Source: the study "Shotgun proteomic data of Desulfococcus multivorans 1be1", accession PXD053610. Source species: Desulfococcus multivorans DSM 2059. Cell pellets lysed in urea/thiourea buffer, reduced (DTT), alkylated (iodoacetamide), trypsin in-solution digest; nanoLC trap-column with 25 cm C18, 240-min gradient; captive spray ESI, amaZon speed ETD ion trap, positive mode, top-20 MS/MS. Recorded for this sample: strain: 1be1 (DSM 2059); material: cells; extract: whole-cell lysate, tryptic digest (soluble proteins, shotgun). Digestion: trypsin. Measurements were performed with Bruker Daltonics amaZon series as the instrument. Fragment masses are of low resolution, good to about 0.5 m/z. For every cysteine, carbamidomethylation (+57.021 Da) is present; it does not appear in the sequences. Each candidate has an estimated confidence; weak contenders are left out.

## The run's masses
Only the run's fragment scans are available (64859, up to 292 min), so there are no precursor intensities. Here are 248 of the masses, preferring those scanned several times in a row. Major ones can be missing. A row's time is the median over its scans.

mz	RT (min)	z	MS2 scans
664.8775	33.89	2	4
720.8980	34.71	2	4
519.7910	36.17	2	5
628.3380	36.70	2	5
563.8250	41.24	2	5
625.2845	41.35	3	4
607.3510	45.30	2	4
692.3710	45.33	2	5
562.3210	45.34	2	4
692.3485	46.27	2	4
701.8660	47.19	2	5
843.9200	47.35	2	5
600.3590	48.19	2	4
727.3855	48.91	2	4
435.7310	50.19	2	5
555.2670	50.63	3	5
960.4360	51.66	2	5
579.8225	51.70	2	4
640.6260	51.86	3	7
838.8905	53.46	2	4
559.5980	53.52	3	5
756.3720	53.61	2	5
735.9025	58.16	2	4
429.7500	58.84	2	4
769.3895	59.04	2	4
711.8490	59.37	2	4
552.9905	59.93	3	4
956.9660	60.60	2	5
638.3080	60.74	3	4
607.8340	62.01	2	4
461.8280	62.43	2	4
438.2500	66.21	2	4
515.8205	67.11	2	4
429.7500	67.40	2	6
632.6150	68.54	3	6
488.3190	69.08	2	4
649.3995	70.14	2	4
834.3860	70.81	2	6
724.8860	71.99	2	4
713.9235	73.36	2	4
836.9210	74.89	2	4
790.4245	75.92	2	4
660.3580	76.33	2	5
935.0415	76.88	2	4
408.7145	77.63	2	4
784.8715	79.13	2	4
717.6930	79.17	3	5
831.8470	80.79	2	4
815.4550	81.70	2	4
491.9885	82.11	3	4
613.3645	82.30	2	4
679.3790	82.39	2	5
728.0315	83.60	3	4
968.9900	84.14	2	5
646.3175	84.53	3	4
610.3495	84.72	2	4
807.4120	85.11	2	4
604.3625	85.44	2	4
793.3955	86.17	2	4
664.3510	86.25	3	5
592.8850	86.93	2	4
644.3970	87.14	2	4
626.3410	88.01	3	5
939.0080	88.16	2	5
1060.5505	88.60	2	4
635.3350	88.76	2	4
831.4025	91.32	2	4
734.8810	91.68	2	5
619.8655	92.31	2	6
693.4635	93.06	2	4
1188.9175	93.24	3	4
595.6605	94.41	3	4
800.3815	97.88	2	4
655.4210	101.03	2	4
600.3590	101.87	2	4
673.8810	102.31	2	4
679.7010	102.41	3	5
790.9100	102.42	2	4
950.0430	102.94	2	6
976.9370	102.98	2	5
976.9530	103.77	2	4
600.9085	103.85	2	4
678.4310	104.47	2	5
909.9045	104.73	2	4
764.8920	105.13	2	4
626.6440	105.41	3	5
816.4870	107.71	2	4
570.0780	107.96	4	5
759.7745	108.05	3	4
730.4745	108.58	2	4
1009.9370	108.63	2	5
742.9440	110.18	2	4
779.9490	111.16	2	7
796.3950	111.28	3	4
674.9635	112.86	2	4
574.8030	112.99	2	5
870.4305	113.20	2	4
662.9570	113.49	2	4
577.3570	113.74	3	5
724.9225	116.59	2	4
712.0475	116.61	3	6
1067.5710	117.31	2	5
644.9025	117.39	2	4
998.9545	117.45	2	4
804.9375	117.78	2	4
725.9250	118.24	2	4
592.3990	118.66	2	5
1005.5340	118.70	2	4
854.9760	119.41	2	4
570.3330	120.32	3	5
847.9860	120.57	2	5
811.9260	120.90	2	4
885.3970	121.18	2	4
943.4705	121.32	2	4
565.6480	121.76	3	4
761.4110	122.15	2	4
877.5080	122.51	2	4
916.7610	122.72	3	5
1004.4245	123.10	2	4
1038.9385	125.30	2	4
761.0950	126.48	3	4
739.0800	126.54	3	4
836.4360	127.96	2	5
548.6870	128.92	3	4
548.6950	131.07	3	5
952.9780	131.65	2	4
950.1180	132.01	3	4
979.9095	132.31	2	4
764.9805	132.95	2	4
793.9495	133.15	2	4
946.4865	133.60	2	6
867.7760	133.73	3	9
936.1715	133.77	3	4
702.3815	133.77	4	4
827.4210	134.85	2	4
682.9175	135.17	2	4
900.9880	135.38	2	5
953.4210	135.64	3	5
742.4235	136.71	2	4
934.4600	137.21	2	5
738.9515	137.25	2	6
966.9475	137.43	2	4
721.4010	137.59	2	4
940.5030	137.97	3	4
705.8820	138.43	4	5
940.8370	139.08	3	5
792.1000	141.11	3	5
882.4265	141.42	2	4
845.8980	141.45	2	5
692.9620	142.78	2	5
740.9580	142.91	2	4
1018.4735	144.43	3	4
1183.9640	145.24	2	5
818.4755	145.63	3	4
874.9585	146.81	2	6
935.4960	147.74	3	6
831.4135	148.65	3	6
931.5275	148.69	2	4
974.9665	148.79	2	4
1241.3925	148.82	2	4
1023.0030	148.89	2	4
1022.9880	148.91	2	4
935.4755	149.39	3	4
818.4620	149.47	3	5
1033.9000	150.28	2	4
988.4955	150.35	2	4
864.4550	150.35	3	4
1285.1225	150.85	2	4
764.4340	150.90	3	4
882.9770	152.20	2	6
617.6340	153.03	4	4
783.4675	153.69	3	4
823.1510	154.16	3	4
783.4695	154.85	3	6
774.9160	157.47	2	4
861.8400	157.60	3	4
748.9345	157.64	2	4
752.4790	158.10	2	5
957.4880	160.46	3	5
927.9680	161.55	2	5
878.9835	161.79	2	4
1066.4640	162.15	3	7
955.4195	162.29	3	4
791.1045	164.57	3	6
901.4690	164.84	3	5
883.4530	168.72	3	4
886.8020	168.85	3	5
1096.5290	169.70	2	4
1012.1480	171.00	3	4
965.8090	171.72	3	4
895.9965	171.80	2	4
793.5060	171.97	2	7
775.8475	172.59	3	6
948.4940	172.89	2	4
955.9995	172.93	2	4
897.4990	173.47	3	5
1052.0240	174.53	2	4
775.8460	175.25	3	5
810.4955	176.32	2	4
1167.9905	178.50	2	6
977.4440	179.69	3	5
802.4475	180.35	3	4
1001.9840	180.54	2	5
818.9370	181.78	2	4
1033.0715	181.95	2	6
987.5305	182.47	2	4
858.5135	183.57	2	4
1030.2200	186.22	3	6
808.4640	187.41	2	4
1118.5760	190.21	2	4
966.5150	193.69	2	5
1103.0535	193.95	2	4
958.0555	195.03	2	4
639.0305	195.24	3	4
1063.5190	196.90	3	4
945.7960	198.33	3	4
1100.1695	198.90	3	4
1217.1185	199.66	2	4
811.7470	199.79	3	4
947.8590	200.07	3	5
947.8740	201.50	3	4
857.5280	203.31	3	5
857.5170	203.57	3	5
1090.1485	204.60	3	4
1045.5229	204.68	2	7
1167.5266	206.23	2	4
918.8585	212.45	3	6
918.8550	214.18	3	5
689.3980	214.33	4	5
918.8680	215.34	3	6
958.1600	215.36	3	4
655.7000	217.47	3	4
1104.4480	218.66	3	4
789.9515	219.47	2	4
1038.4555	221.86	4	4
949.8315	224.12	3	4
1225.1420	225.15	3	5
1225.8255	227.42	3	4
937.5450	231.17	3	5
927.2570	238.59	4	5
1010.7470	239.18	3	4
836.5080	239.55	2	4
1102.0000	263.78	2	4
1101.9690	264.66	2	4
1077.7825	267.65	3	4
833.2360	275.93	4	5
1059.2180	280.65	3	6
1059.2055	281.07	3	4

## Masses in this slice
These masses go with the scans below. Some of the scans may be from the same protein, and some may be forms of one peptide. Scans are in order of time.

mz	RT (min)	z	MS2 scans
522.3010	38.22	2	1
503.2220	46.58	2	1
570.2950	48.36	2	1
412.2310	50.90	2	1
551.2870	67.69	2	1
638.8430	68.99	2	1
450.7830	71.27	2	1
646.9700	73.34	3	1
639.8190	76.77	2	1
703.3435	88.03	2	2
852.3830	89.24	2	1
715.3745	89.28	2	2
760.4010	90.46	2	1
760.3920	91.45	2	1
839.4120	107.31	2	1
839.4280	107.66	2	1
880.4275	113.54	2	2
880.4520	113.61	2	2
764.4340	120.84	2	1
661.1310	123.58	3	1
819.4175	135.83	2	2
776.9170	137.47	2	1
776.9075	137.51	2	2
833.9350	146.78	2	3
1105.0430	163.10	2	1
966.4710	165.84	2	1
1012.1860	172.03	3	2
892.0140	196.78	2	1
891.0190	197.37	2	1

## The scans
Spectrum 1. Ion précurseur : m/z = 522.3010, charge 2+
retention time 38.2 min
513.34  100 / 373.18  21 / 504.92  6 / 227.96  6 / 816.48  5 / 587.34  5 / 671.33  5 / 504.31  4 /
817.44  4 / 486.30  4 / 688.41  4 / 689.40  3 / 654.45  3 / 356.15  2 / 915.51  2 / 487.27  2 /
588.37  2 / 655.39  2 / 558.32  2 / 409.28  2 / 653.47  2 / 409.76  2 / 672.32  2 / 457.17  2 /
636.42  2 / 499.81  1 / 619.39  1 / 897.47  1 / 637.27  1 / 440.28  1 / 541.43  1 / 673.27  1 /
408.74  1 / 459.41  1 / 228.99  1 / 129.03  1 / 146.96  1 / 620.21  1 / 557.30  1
Peaks accounted for: 513.34 (parent-H2O 2+); 373.18 (y3); 816.48 (y7); 587.34 (y5); 486.30 (y4); 688.41 (y6); 654.45 (b6-NH3); 588.37 (y5 13C); 558.32 (b5); 897.47 (b8)
Leading candidate: LNQTTLPEK - firm
Protein: AMP-dependent synthetase and ligase (dsmv_1558, S7U0Q1)

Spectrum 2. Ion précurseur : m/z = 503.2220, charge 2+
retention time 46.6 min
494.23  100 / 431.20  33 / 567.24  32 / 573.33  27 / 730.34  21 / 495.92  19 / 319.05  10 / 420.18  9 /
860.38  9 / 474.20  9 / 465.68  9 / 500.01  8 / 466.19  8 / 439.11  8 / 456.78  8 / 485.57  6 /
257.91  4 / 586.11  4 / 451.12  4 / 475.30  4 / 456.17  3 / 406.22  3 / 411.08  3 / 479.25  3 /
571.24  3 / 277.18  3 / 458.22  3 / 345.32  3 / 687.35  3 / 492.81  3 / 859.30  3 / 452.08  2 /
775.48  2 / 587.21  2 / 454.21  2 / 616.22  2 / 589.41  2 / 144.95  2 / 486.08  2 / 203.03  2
Peaks accounted for: 494.23 (parent-H2O 2+); 431.20 (y7 2+); 567.24 (y5); 730.34 (y6); 319.05 (y3); 420.18 (y4); 465.68 (y8-H2O 2+); 439.11 (b4); 586.11 (b5); 411.08 (a4); 687.35 (b6); 859.30 (b8); 144.95 (b2)
Leading candidate: GSMYFTGDK - firm
Protein: AMP-dependent synthetase and ligase (dsmv_1558, S7U0Q1)

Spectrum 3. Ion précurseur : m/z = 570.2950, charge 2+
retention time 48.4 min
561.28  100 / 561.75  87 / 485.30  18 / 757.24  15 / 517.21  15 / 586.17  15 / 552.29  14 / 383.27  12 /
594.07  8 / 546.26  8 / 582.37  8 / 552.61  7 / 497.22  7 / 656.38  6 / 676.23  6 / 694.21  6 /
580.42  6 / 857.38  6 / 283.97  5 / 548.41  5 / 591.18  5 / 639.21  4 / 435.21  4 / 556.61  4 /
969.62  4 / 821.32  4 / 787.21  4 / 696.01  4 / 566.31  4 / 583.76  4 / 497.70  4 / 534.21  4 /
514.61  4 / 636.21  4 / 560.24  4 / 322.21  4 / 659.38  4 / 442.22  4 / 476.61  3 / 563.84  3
Peaks accounted for: 561.28 (parent-H2O 2+); 485.30 (y8 2+); 757.24 (y6); 383.27 (b4); 594.07 (y5); 546.26 (b5); 821.32 (b7)
Leading candidate: AVIVYCDSGR - firm
Protein: Rhodanese-like protein (dsmv_2008, S7TXS7)

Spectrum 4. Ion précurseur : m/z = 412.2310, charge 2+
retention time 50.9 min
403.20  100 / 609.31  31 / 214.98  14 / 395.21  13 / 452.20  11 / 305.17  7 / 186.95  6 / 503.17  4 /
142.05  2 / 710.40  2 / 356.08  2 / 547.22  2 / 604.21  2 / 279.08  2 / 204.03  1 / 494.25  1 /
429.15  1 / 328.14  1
Peaks accounted for: 403.20 (parent-H2O 2+); 609.31 (y5); 214.98 (b2); 395.21 (y3); 305.17 (y5 2+); 710.40 (y6)
Leading candidate: LTDVFTK - fair
Protein: CBS domain containing protein (dsmv_0334, S7UXH8), if the peptide is right

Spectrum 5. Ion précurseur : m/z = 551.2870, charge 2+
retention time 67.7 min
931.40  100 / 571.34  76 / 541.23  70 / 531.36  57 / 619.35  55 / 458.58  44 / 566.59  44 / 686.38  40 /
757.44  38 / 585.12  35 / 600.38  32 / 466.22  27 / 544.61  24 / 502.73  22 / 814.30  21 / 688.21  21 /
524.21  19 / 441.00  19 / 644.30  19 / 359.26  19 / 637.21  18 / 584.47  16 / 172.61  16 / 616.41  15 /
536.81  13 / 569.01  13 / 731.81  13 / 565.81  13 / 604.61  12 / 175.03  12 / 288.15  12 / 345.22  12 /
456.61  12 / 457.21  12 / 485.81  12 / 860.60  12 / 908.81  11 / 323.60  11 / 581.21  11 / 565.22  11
Peaks accounted for: 931.40 (y9); 571.34 (b6); 531.36 (y5); 686.38 (b7); 757.44 (b8); 466.22 (y9 2+); 814.30 (b9); 644.30 (y6); 175.03 (y1); 288.15 (y2); 345.22 (y3); 860.60 (y8)
Leading candidate: AVADTLDAGIR - good
Protein: 3-isopropylmalate dehydrogenase (leuB, S7TVM8)

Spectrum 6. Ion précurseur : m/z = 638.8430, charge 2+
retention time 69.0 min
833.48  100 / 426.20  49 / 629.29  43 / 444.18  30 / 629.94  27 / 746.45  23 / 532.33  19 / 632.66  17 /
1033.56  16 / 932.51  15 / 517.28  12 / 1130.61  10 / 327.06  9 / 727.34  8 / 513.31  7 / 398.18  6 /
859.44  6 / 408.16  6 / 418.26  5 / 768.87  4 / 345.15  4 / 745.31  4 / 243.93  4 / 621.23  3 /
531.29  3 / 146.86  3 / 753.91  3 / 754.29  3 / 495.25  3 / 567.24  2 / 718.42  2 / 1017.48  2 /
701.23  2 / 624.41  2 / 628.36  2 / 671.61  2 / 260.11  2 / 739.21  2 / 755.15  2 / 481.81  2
Peaks accounted for: 833.48 (y8); 426.20 (b5-H2O); 444.18 (b5); 629.94 (parent-H2O 2+); 746.45 (y7); 532.33 (y5); 1033.56 (y10); 932.51 (y9); 517.28 (y10 2+); 1130.61 (b12); 327.06 (b4-H2O); 727.34 (b8-H2O); 513.31 (b6-H2O); 859.44 (b9); 418.26 (y4); 345.15 (b4); 745.31 (b8); 531.29 (b6); 1017.48 (b11); 628.36 (b7-H2O); 260.11 (y2)
Leading candidate: SGVTVSDVNSALK - firm
Protein: Glyceraldehyde-3-phosphate dehydrogenase (dsmv_2023, S7VAE6)

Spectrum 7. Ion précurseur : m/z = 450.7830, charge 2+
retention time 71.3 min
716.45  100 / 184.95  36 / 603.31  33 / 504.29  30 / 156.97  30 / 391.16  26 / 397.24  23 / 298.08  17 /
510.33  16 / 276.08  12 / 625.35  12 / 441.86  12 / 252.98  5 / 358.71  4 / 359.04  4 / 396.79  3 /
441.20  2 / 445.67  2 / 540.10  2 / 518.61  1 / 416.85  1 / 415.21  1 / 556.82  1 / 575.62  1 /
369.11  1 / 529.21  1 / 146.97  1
Peaks accounted for: 716.45 (y6); 184.95 (b2); 603.31 (y5); 504.29 (y4); 156.97 (a2); 391.16 (y3); 397.24 (b4); 298.08 (b3); 510.33 (b5); 276.08 (y2); 625.35 (b6); 441.86 (parent-H2O 2+); 252.98 (y4 2+); 358.71 (y6 2+)
Leading candidate: AILVLDEK - firm
Protein: CBS domain containing protein (dsmv_0334, S7UXH8)

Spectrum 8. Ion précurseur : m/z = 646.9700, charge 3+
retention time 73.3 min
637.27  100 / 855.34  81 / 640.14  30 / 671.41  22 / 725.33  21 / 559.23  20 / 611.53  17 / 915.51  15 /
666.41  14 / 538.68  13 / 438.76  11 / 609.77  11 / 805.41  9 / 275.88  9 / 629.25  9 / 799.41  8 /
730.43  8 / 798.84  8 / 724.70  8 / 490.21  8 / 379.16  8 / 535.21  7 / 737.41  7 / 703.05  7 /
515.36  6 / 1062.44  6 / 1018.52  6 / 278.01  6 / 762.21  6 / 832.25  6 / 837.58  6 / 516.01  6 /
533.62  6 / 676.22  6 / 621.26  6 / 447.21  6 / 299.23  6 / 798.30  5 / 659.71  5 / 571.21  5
Peaks accounted for: 855.34 (y14 2+); 438.76 (b7 2+); 609.77 (y10 2+ or b10 2+); 275.88 (y2); 629.25 (b11-NH3 2+ or b11-H2O 2+); 724.70 (y12 2+); 490.21 (b4); 535.21 (y4); 1062.44 (y9); 621.26 (b5); 798.30 (y13 2+)
Leading candidate: VENFMVRPDEGECVEK selected as M+1 - firm
Protein: CBS domain containing protein (dsmv_0334, S7UXH8)

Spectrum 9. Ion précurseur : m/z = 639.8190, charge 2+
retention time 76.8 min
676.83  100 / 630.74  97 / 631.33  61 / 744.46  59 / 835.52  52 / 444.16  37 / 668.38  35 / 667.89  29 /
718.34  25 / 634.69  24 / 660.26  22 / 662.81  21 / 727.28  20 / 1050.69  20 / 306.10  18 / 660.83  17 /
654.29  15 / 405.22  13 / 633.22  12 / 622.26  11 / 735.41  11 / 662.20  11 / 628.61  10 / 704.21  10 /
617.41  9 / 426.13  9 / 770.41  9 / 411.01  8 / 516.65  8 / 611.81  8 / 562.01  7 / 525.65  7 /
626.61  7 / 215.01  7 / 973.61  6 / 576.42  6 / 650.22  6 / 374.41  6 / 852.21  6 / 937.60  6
Peaks accounted for: 630.74 (parent-H2O 2+); 835.52 (y7); 444.16 (b4); 1050.69 (y9); 306.10 (y2); 405.22 (y3); 704.21 (b6); 426.13 (b4-H2O); 525.65 (y9 2+); 973.61 (b9)
Leading candidate: VENTPYAVVMR - firm
Protein: Sulfur carrier protein FdhD (fdhD, S7VDR0)

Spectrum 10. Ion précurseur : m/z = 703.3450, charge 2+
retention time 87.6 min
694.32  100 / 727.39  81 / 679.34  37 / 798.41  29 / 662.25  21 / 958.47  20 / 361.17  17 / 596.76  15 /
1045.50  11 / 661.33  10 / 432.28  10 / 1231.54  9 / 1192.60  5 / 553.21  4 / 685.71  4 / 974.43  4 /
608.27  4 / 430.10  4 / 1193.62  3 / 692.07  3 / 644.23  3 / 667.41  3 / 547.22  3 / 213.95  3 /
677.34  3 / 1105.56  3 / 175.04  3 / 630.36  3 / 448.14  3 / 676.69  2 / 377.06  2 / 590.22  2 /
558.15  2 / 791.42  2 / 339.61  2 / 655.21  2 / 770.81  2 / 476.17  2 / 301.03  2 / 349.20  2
Peaks accounted for: 694.32 (parent-H2O 2+); 727.39 (y6); 679.34 (b6); 798.41 (y7); 662.25 (b6-NH3); 958.47 (y8); 361.17 (y2); 596.76 (y10 2+); 1045.50 (b10); 661.33 (b6-H2O); 432.28 (y3); 1231.54 (b11); 1192.60 (y10); 553.21 (y9 2+); 974.43 (b9); 608.27 (b5); 430.10 (b4-H2O); 1193.62 (y10 13C); 1105.56 (y9); 175.04 (y1); 630.36 (y5); 448.14 (b4); 590.22 (b5-H2O)
Leading candidate: VNSFCAPPTAWR - firm
Protein: AMP-dependent synthetase and ligase (dsmv_1558, S7U0Q1)

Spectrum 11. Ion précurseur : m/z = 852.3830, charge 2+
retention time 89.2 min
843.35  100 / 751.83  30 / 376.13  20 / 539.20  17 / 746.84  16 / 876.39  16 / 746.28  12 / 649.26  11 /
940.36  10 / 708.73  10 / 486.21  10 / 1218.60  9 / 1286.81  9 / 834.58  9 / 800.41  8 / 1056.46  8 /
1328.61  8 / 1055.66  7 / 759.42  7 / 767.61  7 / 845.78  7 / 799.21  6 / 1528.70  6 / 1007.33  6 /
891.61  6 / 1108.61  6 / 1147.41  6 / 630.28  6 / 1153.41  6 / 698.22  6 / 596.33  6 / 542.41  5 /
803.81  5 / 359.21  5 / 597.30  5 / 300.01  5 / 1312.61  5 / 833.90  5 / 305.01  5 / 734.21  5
Peaks accounted for: 843.35 (parent-H2O 2+); 376.13 (y3); 539.20 (y4); 746.28 (b6-H2O); 649.26 (b5); 940.36 (y8); 486.21 (b4); 1218.60 (y10); 1328.61 (b11); 1007.33 (b8); 1108.61 (b9); 1147.41 (b10-H2O); 596.33 (y5); 359.21 (y3-NH3); 300.01 (b3)
Leading candidate: VLSWYDNETGYSNR - firm
Protein: Glyceraldehyde-3-phosphate dehydrogenase (dsmv_2023, S7VAE6)

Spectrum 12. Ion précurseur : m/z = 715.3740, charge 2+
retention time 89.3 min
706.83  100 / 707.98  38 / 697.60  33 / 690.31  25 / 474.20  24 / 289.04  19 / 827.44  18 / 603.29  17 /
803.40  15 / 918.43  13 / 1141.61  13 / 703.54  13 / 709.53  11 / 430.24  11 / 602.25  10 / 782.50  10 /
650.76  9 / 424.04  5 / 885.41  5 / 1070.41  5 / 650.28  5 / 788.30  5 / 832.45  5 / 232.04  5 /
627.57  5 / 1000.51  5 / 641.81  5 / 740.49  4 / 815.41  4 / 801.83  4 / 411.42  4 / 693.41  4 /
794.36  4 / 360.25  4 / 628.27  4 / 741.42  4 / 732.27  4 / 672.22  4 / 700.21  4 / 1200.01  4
Peaks accounted for: 706.83 (parent-H2O 2+); 690.31 (y6); 474.20 (y4); 289.04 (y2); 827.44 (b8); 603.29 (y5); 803.40 (y7); 918.43 (y8); 1141.61 (b11); 602.25 (y11 2+); 740.49 (b7); 411.42 (b4); 360.25 (y3); 672.22 (y6-H2O)
Leading candidate: ILLATDLSENANR - firm
Protein: UspA domain-containing protein (dsmv_3544, S7T9G6)

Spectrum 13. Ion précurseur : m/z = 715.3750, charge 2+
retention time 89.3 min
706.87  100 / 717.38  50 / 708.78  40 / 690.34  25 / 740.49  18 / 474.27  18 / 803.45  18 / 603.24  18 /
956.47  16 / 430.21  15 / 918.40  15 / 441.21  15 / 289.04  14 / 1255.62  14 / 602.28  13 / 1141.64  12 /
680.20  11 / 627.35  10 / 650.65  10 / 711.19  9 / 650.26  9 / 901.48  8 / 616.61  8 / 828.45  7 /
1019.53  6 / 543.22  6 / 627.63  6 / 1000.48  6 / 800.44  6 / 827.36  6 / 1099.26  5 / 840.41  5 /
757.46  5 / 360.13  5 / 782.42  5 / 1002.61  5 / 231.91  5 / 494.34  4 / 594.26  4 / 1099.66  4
Same precursor as scan 12 and at about the same time. The peaks in common include scan 12's y2, y3, y4, y5, y6, y7, y8 and y11 2+.
Peaks accounted for: 706.87 (parent-H2O 2+); 690.34 (y6); 740.49 (b7); 474.27 (y4); 803.45 (y7); 603.24 (y5); 956.47 (b9); 918.40 (y8); 289.04 (y2); 1255.62 (b12); 602.28 (y11 2+); 1141.64 (b11); 627.35 (b6); 901.48 (y8-NH3); 1019.53 (y9); 827.36 (b8); 360.13 (y3); 494.34 (b5-H2O)
Leading candidate: ILLATDLSENANR - firm
Protein: UspA domain-containing protein (dsmv_3544, S7T9G6)

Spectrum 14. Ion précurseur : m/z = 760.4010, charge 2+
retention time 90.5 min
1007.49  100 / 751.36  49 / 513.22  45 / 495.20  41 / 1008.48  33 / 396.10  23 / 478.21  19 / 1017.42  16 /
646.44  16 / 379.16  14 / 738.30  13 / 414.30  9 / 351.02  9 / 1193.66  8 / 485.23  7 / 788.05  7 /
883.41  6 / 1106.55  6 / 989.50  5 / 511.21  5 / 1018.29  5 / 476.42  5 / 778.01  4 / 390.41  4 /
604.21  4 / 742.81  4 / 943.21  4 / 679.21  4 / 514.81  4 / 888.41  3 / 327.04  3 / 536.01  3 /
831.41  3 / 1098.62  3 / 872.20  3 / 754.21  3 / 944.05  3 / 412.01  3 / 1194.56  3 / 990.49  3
Peaks accounted for: 1007.49 (y9); 751.36 (parent-H2O 2+); 513.22 (b6); 495.20 (b6-H2O); 1008.48 (y9 13C); 396.10 (b5-H2O); 738.30 (y6); 414.30 (b5); 1193.66 (y11); 485.23 (a6); 883.41 (b10); 1106.55 (y10); 989.50 (y9-H2O); 327.04 (b4); 1194.56 (y11 13C)
Leading candidate: GGLVSVPTATTMTER - firm
Protein: AMP-dependent synthetase and ligase (dsmv_1558, S7U0Q1)

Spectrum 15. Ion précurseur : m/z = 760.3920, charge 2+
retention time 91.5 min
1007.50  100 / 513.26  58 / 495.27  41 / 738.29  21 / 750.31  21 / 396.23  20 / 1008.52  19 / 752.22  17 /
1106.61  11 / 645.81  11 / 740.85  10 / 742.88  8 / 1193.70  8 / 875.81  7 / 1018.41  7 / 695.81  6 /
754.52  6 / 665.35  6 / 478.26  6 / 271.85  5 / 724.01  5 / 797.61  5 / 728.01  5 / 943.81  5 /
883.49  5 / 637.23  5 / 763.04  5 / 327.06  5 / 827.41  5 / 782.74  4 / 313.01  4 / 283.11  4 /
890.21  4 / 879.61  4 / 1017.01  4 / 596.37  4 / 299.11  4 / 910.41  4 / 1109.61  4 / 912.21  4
The same precursor as scan 14. Shared peaks include that scan's b4, b6, b10, y6, y9, y10 and y11.
Peaks accounted for: 1007.50 (y9); 513.26 (b6); 495.27 (b6-H2O); 738.29 (y6); 396.23 (b5-H2O); 1008.52 (y9 13C); 752.22 (parent-NH3 2+); 1106.61 (y10); 1193.70 (y11); 754.52 (a9); 883.49 (b10); 637.23 (y5); 327.06 (b4); 299.11 (a4); 910.41 (y8)
Leading candidate: GGLVSVPTATTMTER - good
Protein: AMP-dependent synthetase and ligase (dsmv_1558, S7U0Q1)

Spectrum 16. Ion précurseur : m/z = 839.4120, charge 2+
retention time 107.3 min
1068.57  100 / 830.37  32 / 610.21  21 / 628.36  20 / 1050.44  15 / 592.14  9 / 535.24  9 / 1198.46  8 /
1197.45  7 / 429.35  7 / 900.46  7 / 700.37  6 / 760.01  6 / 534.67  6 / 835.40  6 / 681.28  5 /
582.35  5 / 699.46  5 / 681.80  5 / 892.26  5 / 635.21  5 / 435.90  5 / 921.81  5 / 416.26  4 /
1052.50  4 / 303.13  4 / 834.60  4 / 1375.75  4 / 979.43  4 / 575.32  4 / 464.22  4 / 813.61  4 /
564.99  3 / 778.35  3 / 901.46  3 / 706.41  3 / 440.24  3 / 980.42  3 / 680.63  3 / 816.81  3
Peaks accounted for: 1068.57 (y12); 830.37 (parent-H2O 2+); 610.21 (b5); 628.36 (y6); 1050.44 (b11); 592.14 (b5-H2O); 535.24 (y12 2+); 1197.45 (y13); 900.46 (y10); 835.40 (b8); 582.35 (a5); 699.46 (y7); 416.26 (y4); 303.13 (y3); 1375.75 (b14); 979.43 (b10); 464.22 (b4-NH3); 778.35 (b7); 901.46 (y10 13C)
Leading candidate: FGLYEPAGGSAPDIAGR - firm
Protein: 3-isopropylmalate dehydrogenase (leuB, S7TVM8)

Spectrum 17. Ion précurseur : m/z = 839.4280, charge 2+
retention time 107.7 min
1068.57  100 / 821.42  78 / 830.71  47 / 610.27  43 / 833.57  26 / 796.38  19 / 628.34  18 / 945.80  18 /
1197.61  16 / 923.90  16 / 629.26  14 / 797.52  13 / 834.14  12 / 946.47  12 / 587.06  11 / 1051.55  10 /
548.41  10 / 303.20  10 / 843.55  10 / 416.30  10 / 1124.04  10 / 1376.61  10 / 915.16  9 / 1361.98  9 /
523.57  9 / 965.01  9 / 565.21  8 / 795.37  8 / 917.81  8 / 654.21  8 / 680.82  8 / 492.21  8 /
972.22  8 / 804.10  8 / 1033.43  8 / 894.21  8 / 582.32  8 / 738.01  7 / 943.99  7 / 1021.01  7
Same precursor as scan 16 and at about the same time. Recurring here: that scan's b5, y3, y4, y6, y12 and y13.
Peaks accounted for: 1068.57 (y12); 830.71 (parent-H2O 2+); 610.27 (b5); 628.34 (y6); 1197.61 (y13); 1051.55 (y12-NH3); 303.20 (y3); 843.55 (y9); 416.30 (y4); 680.82 (y14 2+); 1033.43 (b11-NH3); 582.32 (a5)
Leading candidate: FGLYEPAGGSAPDIAGR - good
Protein: 3-isopropylmalate dehydrogenase (leuB, S7TVM8)

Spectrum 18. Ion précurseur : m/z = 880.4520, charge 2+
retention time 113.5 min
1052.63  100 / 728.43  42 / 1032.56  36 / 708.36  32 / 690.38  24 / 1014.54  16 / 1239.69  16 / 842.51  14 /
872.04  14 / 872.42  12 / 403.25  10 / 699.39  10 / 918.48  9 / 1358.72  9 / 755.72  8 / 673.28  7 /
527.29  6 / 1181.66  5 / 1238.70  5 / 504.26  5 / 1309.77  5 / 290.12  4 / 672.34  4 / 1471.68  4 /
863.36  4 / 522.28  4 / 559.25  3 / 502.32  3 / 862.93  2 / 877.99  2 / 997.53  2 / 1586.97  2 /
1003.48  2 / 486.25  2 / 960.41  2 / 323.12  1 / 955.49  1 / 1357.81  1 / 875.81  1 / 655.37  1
Peaks accounted for: 1052.63 (y9); 728.43 (y6); 1032.56 (b10); 708.36 (b7); 690.38 (b7-H2O); 1014.54 (b10-H2O); 842.51 (y7); 872.42 (parent-NH3 2+); 403.25 (y3); 918.48 (b9); 755.72 (y14 2+); 527.29 (y9 2+); 1181.66 (y10); 1238.70 (y11); 504.26 (b5-H2O); 1309.77 (y12); 290.12 (y2); 522.28 (b5); 502.32 (y4); 1357.81 (b13)
Leading candidate: YSLSAGEPLNPEVIDR - firm
Protein: AMP-dependent synthetase and ligase (dsmv_1558, S7U0Q1)

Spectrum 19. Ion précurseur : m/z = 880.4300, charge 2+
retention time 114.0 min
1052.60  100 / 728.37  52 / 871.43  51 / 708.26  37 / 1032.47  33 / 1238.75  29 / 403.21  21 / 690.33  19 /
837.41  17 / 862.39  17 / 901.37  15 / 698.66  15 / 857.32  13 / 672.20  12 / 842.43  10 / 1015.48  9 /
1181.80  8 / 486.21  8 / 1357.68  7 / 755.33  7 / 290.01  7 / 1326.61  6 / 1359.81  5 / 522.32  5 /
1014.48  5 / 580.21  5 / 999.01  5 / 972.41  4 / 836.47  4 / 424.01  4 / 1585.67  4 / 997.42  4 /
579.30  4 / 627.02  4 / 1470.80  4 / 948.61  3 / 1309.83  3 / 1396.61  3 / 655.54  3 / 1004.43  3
The same precursor as scan 18. Shared peaks include scan 18's b13, y2, y3, y6, y7, y9, y11 and y14 2+.
Peaks accounted for: 1052.60 (y9); 728.37 (y6); 871.43 (parent-H2O 2+); 708.26 (b7); 1032.47 (b10); 1238.75 (y11); 403.21 (y3); 690.33 (b7-H2O); 698.66 (y13 2+); 842.43 (y7); 1015.48 (b10-NH3); 1357.68 (b13); 755.33 (y14 2+); 290.01 (y2); 522.32 (b5); 1014.48 (b10-H2O); 1585.67 (b15); 579.30 (b6); 1470.80 (b14); 1396.61 (y13); 655.54 (y12 2+); 1004.43 (a10)
Leading candidate: YSLSAGEPLNPEVIDR - firm
Protein: AMP-dependent synthetase and ligase (dsmv_1558, S7U0Q1)

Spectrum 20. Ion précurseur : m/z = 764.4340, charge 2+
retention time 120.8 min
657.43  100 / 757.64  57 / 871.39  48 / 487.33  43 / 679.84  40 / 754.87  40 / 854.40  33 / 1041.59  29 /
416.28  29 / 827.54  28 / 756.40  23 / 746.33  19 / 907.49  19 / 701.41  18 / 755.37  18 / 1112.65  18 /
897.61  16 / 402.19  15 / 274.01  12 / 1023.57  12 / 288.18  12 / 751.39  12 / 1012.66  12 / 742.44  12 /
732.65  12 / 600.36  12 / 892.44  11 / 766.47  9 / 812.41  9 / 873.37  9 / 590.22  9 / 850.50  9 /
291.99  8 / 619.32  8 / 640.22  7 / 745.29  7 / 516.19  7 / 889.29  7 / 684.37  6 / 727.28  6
Peaks accounted for: 657.43 (y6); 871.39 (b8); 487.33 (y4); 854.40 (b8-NH3); 1041.59 (b10); 416.28 (y3); 827.54 (y8); 756.40 (y7); 701.41 (b6); 1112.65 (b11); 274.01 (b2); 1023.57 (b10-H2O); 288.18 (y2); 1012.66 (y10); 600.36 (y5); 516.19 (b4); 684.37 (b6-NH3)
Leading candidate: ICELNAAVGLAQLR - firm
Protein: DegT/DnrJ/EryC1/StrS aminotransferase (dsmv_3236, S7TCC4)

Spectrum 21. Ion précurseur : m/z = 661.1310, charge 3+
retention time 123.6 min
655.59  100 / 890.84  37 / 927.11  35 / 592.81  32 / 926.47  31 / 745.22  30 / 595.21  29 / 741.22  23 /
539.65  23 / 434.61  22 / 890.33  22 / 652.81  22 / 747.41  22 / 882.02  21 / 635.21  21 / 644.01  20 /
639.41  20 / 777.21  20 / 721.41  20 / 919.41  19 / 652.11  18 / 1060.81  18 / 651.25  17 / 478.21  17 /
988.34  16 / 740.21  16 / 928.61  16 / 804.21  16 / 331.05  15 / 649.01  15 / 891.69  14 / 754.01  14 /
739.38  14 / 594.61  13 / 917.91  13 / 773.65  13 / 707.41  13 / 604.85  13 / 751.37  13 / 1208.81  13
Peaks accounted for: none
Leading candidate: none found

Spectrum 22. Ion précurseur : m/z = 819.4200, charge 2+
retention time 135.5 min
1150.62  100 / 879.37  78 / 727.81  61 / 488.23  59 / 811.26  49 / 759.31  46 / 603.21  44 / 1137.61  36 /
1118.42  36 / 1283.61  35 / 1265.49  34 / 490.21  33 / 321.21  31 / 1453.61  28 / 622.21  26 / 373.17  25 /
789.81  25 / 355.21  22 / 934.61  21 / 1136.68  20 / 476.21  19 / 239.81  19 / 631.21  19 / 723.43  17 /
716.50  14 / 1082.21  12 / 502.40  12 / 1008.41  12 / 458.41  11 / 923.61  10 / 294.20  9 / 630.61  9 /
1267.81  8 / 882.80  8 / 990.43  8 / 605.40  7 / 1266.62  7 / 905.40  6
Peaks accounted for: 1150.62 (b10); 879.37 (y7); 727.81 (y12 2+); 488.23 (y4); 811.26 (parent-NH3 2+); 759.31 (b7); 603.21 (y5); 1283.61 (y10); 1265.49 (b11); 1453.61 (y12); 373.17 (y3); 355.21 (b4); 1136.68 (y9); 716.50 (y6); 502.40 (b5); 1008.41 (y8); 630.61 (b6); 990.43 (y8-H2O); 905.40 (b8-NH3)
Leading candidate: ALGLFQEYIDDPEK - firm
Protein: AMP-dependent synthetase and ligase (dsmv_1558, S7U0Q1)

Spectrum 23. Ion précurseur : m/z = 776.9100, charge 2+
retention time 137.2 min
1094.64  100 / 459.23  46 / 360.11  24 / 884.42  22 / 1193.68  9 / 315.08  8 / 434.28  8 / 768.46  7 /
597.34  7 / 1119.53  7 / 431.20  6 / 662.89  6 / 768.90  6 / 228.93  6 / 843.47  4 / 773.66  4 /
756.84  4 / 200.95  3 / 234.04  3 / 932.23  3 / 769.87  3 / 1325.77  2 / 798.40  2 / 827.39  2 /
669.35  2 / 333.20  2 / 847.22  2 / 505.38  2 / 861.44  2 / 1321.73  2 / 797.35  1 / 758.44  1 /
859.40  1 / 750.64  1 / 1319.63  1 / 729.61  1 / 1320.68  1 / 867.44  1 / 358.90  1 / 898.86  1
Peaks accounted for: 1094.64 (y10); 459.23 (b4); 360.11 (b3); 884.42 (y8); 1193.68 (y11); 315.08 (y3-H2O); 434.28 (y4); 597.34 (y11 2+); 1119.53 (b10); 431.20 (a4); 662.89 (y12 2+); 234.04 (y2); 669.35 (b6); 333.20 (y3); 505.38 (y5); 1319.63 (b12); 1320.68 (b12 13C)
Leading candidate: DLMVPLSEYATVSK - firm
Protein: CBS domain containing protein (dsmv_0334, S7UXH8)

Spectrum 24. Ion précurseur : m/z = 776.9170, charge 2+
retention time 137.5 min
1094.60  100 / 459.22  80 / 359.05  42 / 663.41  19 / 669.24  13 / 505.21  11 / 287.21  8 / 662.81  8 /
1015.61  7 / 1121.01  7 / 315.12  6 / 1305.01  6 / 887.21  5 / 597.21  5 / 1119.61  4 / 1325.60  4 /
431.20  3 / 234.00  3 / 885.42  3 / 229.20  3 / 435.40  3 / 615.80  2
The same precursor as scan 23 and at about the same time. Recurring here: that scan's b4, b6, b10, y2, y5, y10, y11 2+ and y12 2+.
Peaks accounted for: 1094.60 (y10); 459.22 (b4); 669.24 (b6); 505.21 (y5); 662.81 (y12 2+); 315.12 (y3-H2O); 597.21 (y11 2+); 1119.61 (b10); 431.20 (a4); 234.00 (y2); 885.42 (b8); 229.20 (b2)
Leading candidate: DLMVPLSEYATVSK - firm
Protein: CBS domain containing protein (dsmv_0334, S7UXH8)

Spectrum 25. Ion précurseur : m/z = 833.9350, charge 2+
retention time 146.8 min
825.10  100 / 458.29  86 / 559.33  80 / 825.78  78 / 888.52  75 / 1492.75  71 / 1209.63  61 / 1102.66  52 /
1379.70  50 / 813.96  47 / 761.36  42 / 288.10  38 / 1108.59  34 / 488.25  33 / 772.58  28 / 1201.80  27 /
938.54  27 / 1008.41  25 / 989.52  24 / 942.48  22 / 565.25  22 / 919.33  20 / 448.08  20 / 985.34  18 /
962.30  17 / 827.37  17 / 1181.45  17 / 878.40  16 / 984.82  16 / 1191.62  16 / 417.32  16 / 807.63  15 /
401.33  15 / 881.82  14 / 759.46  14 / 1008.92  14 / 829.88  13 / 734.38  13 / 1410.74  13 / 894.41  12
Peaks accounted for: 825.10 (parent-H2O 2+); 458.29 (y4); 559.33 (y5); 825.78 (parent-NH3 2+); 888.52 (y8); 1492.75 (b14); 1209.63 (b11); 1102.66 (y10); 1379.70 (b13); 761.36 (b7-H2O); 288.10 (y2); 1108.59 (b10); 1201.80 (y11); 565.25 (b5); 448.08 (b4-H2O); 1191.62 (b11-H2O); 401.33 (y3); 894.41 (b8)
Leading candidate: NSTYVTLDDVTGLIR - firm
Protein: PHA accumulation regulator DNA-binding protein (dsmv_3715, S7U6Q7)

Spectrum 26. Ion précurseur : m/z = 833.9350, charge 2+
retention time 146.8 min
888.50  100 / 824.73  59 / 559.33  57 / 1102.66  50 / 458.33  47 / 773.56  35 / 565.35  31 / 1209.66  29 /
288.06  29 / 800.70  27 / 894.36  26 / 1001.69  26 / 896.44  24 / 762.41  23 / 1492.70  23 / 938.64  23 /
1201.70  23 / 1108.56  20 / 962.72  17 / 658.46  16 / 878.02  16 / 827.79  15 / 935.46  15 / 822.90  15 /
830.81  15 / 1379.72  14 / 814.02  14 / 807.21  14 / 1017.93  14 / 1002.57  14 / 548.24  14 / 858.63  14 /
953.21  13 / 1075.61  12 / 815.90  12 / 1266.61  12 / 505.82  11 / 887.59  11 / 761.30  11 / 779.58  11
Same precursor as scan 25 and at about the same time. Recurring here: that scan's b13, b14, y2, y4, y5, y8, y10 and y11.
Peaks accounted for: 888.50 (y8); 824.73 (parent-H2O 2+); 559.33 (y5); 1102.66 (y10); 458.33 (y4); 773.56 (y7); 565.35 (b5); 1209.66 (b11); 288.06 (y2); 894.36 (b8); 1001.69 (y9); 762.41 (b7-NH3); 1492.70 (b14); 1201.70 (y11); 1108.56 (b10); 658.46 (y6); 1379.72 (b13); 1002.57 (y9 13C); 548.24 (b5-NH3); 1266.61 (b12); 761.30 (b7-H2O); 779.58 (b7)
Leading candidate: NSTYVTLDDVTGLIR - firm
Protein: PHA accumulation regulator DNA-binding protein (dsmv_3715, S7U6Q7)

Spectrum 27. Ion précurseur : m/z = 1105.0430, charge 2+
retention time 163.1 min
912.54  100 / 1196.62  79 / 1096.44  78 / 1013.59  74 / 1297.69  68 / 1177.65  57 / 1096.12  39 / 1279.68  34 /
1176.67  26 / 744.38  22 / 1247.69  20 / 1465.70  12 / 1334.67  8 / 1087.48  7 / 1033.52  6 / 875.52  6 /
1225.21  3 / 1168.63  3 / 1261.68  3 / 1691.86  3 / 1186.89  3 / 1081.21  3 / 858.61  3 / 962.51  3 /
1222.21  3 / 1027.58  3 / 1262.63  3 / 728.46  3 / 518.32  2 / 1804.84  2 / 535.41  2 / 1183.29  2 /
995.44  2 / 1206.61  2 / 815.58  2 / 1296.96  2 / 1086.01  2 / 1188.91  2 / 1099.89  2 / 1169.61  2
Peaks accounted for: 912.54 (y8); 1196.62 (b11); 1096.44 (parent-H2O 2+); 1013.59 (y9); 1297.69 (b12); 1279.68 (b12-H2O); 1176.67 (y10); 744.38 (y6); 1247.69 (y11); 1465.70 (b14); 1334.67 (y12); 1033.52 (b10); 875.52 (b8); 1168.63 (a11); 1691.86 (b16); 962.51 (b9); 728.46 (b7); 518.32 (y4); 1804.84 (b17); 815.58 (y7)
Leading candidate: EDVAVTLFSAYTPAPEIETR - firm
Protein: UspA domain-containing protein (dsmv_1528, S7U0M7)

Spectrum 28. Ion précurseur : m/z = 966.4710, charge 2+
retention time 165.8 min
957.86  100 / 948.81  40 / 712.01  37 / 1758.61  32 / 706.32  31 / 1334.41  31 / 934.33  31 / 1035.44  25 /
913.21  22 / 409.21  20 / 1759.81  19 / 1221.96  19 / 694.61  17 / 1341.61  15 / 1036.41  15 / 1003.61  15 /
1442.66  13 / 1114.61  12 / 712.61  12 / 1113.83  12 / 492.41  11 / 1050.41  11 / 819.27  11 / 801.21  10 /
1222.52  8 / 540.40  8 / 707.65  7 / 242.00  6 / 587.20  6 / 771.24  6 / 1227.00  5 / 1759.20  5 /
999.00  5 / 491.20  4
Peaks accounted for: 706.32 (y6); 1334.41 (y11); 934.33 (y8); 1035.44 (y9); 1759.81 (y15); 1341.61 (b12); 1036.41 (y9 13C); 1442.66 (b13); 819.27 (y7)
Leading candidate: GDQLALIWTDLDTDAER - firm
Protein: AMP-dependent synthetase and ligase (dsmv_1558, S7U0Q1)

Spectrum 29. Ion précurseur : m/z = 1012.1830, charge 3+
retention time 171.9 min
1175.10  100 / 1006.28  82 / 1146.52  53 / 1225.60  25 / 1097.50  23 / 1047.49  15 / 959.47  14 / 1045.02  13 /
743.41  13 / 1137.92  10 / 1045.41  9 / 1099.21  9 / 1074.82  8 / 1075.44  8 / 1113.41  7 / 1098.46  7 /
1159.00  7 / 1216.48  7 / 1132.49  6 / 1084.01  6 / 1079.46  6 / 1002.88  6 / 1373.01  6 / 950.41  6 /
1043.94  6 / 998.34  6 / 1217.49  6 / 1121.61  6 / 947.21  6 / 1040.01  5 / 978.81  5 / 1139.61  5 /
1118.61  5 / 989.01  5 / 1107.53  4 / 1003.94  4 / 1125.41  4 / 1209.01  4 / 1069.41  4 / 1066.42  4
Peaks accounted for: 1175.10 (b23 2+); 1006.28 (parent-H2O 3+); 1146.52 (b22 2+); 1225.60 (b24 2+); 1097.50 (b21 2+); 1047.49 (b20 2+); 743.41 (y7); 1137.92 (b22-H2O 2+); 947.21 (y18 2+)
Leading candidate: VGPFEVESALIEHPSVMEAAVVGTPDPTR - fair
Protein: AMP-dependent synthetase and ligase (dsmv_1558, S7U0Q1), if the peptide is right

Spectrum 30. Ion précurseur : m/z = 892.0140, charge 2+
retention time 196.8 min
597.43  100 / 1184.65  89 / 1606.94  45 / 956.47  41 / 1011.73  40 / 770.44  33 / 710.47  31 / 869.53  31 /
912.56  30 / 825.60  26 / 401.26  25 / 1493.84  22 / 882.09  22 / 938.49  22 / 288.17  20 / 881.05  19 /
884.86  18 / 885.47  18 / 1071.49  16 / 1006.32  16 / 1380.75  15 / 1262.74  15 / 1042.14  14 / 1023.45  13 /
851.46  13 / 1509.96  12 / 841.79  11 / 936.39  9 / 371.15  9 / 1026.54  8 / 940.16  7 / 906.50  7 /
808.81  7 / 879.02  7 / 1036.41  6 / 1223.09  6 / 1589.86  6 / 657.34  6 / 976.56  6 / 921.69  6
Peaks accounted for: 597.43 (y5); 1184.65 (b11); 1606.94 (b15); 956.47 (b9); 1011.73 (y9); 770.44 (b7); 710.47 (y6); 869.53 (b8); 912.56 (y8); 825.60 (y7); 401.26 (y3); 1493.84 (b14); 882.09 (parent-H2O 2+); 938.49 (b9-H2O); 288.17 (y2); 1071.49 (b10); 1380.75 (b13); 851.46 (b8-H2O); 1589.86 (b15-NH3); 657.34 (b6)
Leading candidate: EIADLDIVSDLPVLIR selected as M+2 - firm
Protein: Homoserine dehydrogenase (dsmv_3244, S7TBX9)

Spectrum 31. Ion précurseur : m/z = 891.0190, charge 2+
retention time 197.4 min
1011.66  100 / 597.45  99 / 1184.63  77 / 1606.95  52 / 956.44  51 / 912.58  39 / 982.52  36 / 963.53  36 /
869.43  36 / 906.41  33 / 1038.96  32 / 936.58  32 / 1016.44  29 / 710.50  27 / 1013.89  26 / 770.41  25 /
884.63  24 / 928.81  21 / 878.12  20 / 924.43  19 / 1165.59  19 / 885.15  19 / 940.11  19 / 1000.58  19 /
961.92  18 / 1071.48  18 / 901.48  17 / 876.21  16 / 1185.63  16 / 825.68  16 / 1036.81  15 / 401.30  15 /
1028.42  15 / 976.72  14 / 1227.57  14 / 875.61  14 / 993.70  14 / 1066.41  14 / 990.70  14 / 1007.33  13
Peaks accounted for: 1011.66 (y9); 597.45 (y5); 1184.63 (b11); 1606.95 (b15); 956.44 (b9); 912.58 (y8); 869.43 (b8); 710.50 (y6); 770.41 (b7); 1071.48 (b10); 1185.63 (b11 13C); 825.68 (y7); 401.30 (y3); 993.70 (y9-H2O)
Leading candidate: EIADLDIVSDLPVLIR - good
Protein: Homoserine dehydrogenase (dsmv_3244, S7TBX9)

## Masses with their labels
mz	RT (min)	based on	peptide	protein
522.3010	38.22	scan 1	LNQTTLPEK	AMP-dependent synthetase and ligase (S7U0Q1)
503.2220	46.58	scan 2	GSMYFTGDK	AMP-dependent synthetase and ligase (S7U0Q1)
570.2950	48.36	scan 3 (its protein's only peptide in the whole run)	AVIVYCDSGR	Rhodanese-like protein (S7TXS7) (rests on one peptide)
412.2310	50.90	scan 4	LTDVFTK (uncertain)	CBS domain containing protein (S7UXH8), if the peptide is right
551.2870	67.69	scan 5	AVADTLDAGIR	leuB
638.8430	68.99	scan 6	SGVTVSDVNSALK	Glyceraldehyde-3-phosphate dehydrogenase (S7VAE6)
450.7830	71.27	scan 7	AILVLDEK	CBS domain containing protein (S7UXH8)
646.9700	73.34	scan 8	VENFMVRPDEGECVEK selected as M+1	CBS domain containing protein (S7UXH8)
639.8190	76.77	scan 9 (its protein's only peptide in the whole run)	VENTPYAVVMR	fdhD (rests on one peptide)
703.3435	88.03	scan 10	VNSFCAPPTAWR	AMP-dependent synthetase and ligase (S7U0Q1)
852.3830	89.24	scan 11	VLSWYDNETGYSNR	Glyceraldehyde-3-phosphate dehydrogenase (S7VAE6)
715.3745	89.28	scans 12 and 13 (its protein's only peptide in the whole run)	ILLATDLSENANR	UspA domain-containing protein (S7T9G6) (rests on one peptide)
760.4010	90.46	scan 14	GGLVSVPTATTMTER	AMP-dependent synthetase and ligase (S7U0Q1)
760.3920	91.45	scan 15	GGLVSVPTATTMTER	AMP-dependent synthetase and ligase (S7U0Q1)
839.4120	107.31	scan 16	FGLYEPAGGSAPDIAGR	leuB
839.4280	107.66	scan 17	FGLYEPAGGSAPDIAGR	leuB
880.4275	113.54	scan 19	YSLSAGEPLNPEVIDR	AMP-dependent synthetase and ligase (S7U0Q1)
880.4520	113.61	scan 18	YSLSAGEPLNPEVIDR	AMP-dependent synthetase and ligase (S7U0Q1)
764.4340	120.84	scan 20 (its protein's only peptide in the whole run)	ICELNAAVGLAQLR	DegT/DnrJ/EryC1/StrS aminotransferase (S7TCC4) (rests on one peptide)
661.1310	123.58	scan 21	unassigned	-
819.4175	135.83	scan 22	ALGLFQEYIDDPEK	AMP-dependent synthetase and ligase (S7U0Q1)
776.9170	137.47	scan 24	DLMVPLSEYATVSK	CBS domain containing protein (S7UXH8)
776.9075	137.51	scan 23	DLMVPLSEYATVSK	CBS domain containing protein (S7UXH8)
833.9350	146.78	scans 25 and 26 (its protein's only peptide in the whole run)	NSTYVTLDDVTGLIR	PHA accumulation regulator DNA-binding protein (S7U6Q7) (rests on one peptide)
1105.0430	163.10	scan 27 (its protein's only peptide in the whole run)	EDVAVTLFSAYTPAPEIETR	UspA domain-containing protein (S7U0M7) (rests on one peptide)
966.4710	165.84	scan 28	GDQLALIWTDLDTDAER	AMP-dependent synthetase and ligase (S7U0Q1)
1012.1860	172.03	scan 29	VGPFEVESALIEHPSVMEAAVVGTPDPTR (uncertain)	AMP-dependent synthetase and ligase (S7U0Q1), if the peptide is right
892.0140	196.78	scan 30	EIADLDIVSDLPVLIR selected as M+2	Homoserine dehydrogenase (S7TBX9)
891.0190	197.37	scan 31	EIADLDIVSDLPVLIR	Homoserine dehydrogenase (S7TBX9)

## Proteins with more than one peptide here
- Scans 1, 2, 10, 14, 15, 18, 19, 22 and 28: 7 peptides of AMP-dependent synthetase and ligase (dsmv_1558, S7U0Q1). These scans cover residues 33-41, 58-74, 123-137, 297-308, 325-340, 414-427 and 434-442 of its 587 residues. Scan 29 may belong here too.
- Scans 5, 16 and 17: 2 peptides of 3-isopropylmalate dehydrogenase (leuB, S7TVM8). These scans cover residues 274-290 and 322-332 of its 357 residues.
- Scans 6 and 11: 2 peptides of Glyceraldehyde-3-phosphate dehydrogenase (dsmv_2023, S7VAE6). These scans cover residues 251-263 and 309-322 of its 334 residues.
- Scans 7, 8, 23 and 24: 3 peptides of CBS domain containing protein (dsmv_0334, S7UXH8). These scans cover residues 8-21, 48-55 and 120-135 of its 184 residues. Scan 4 may belong here too.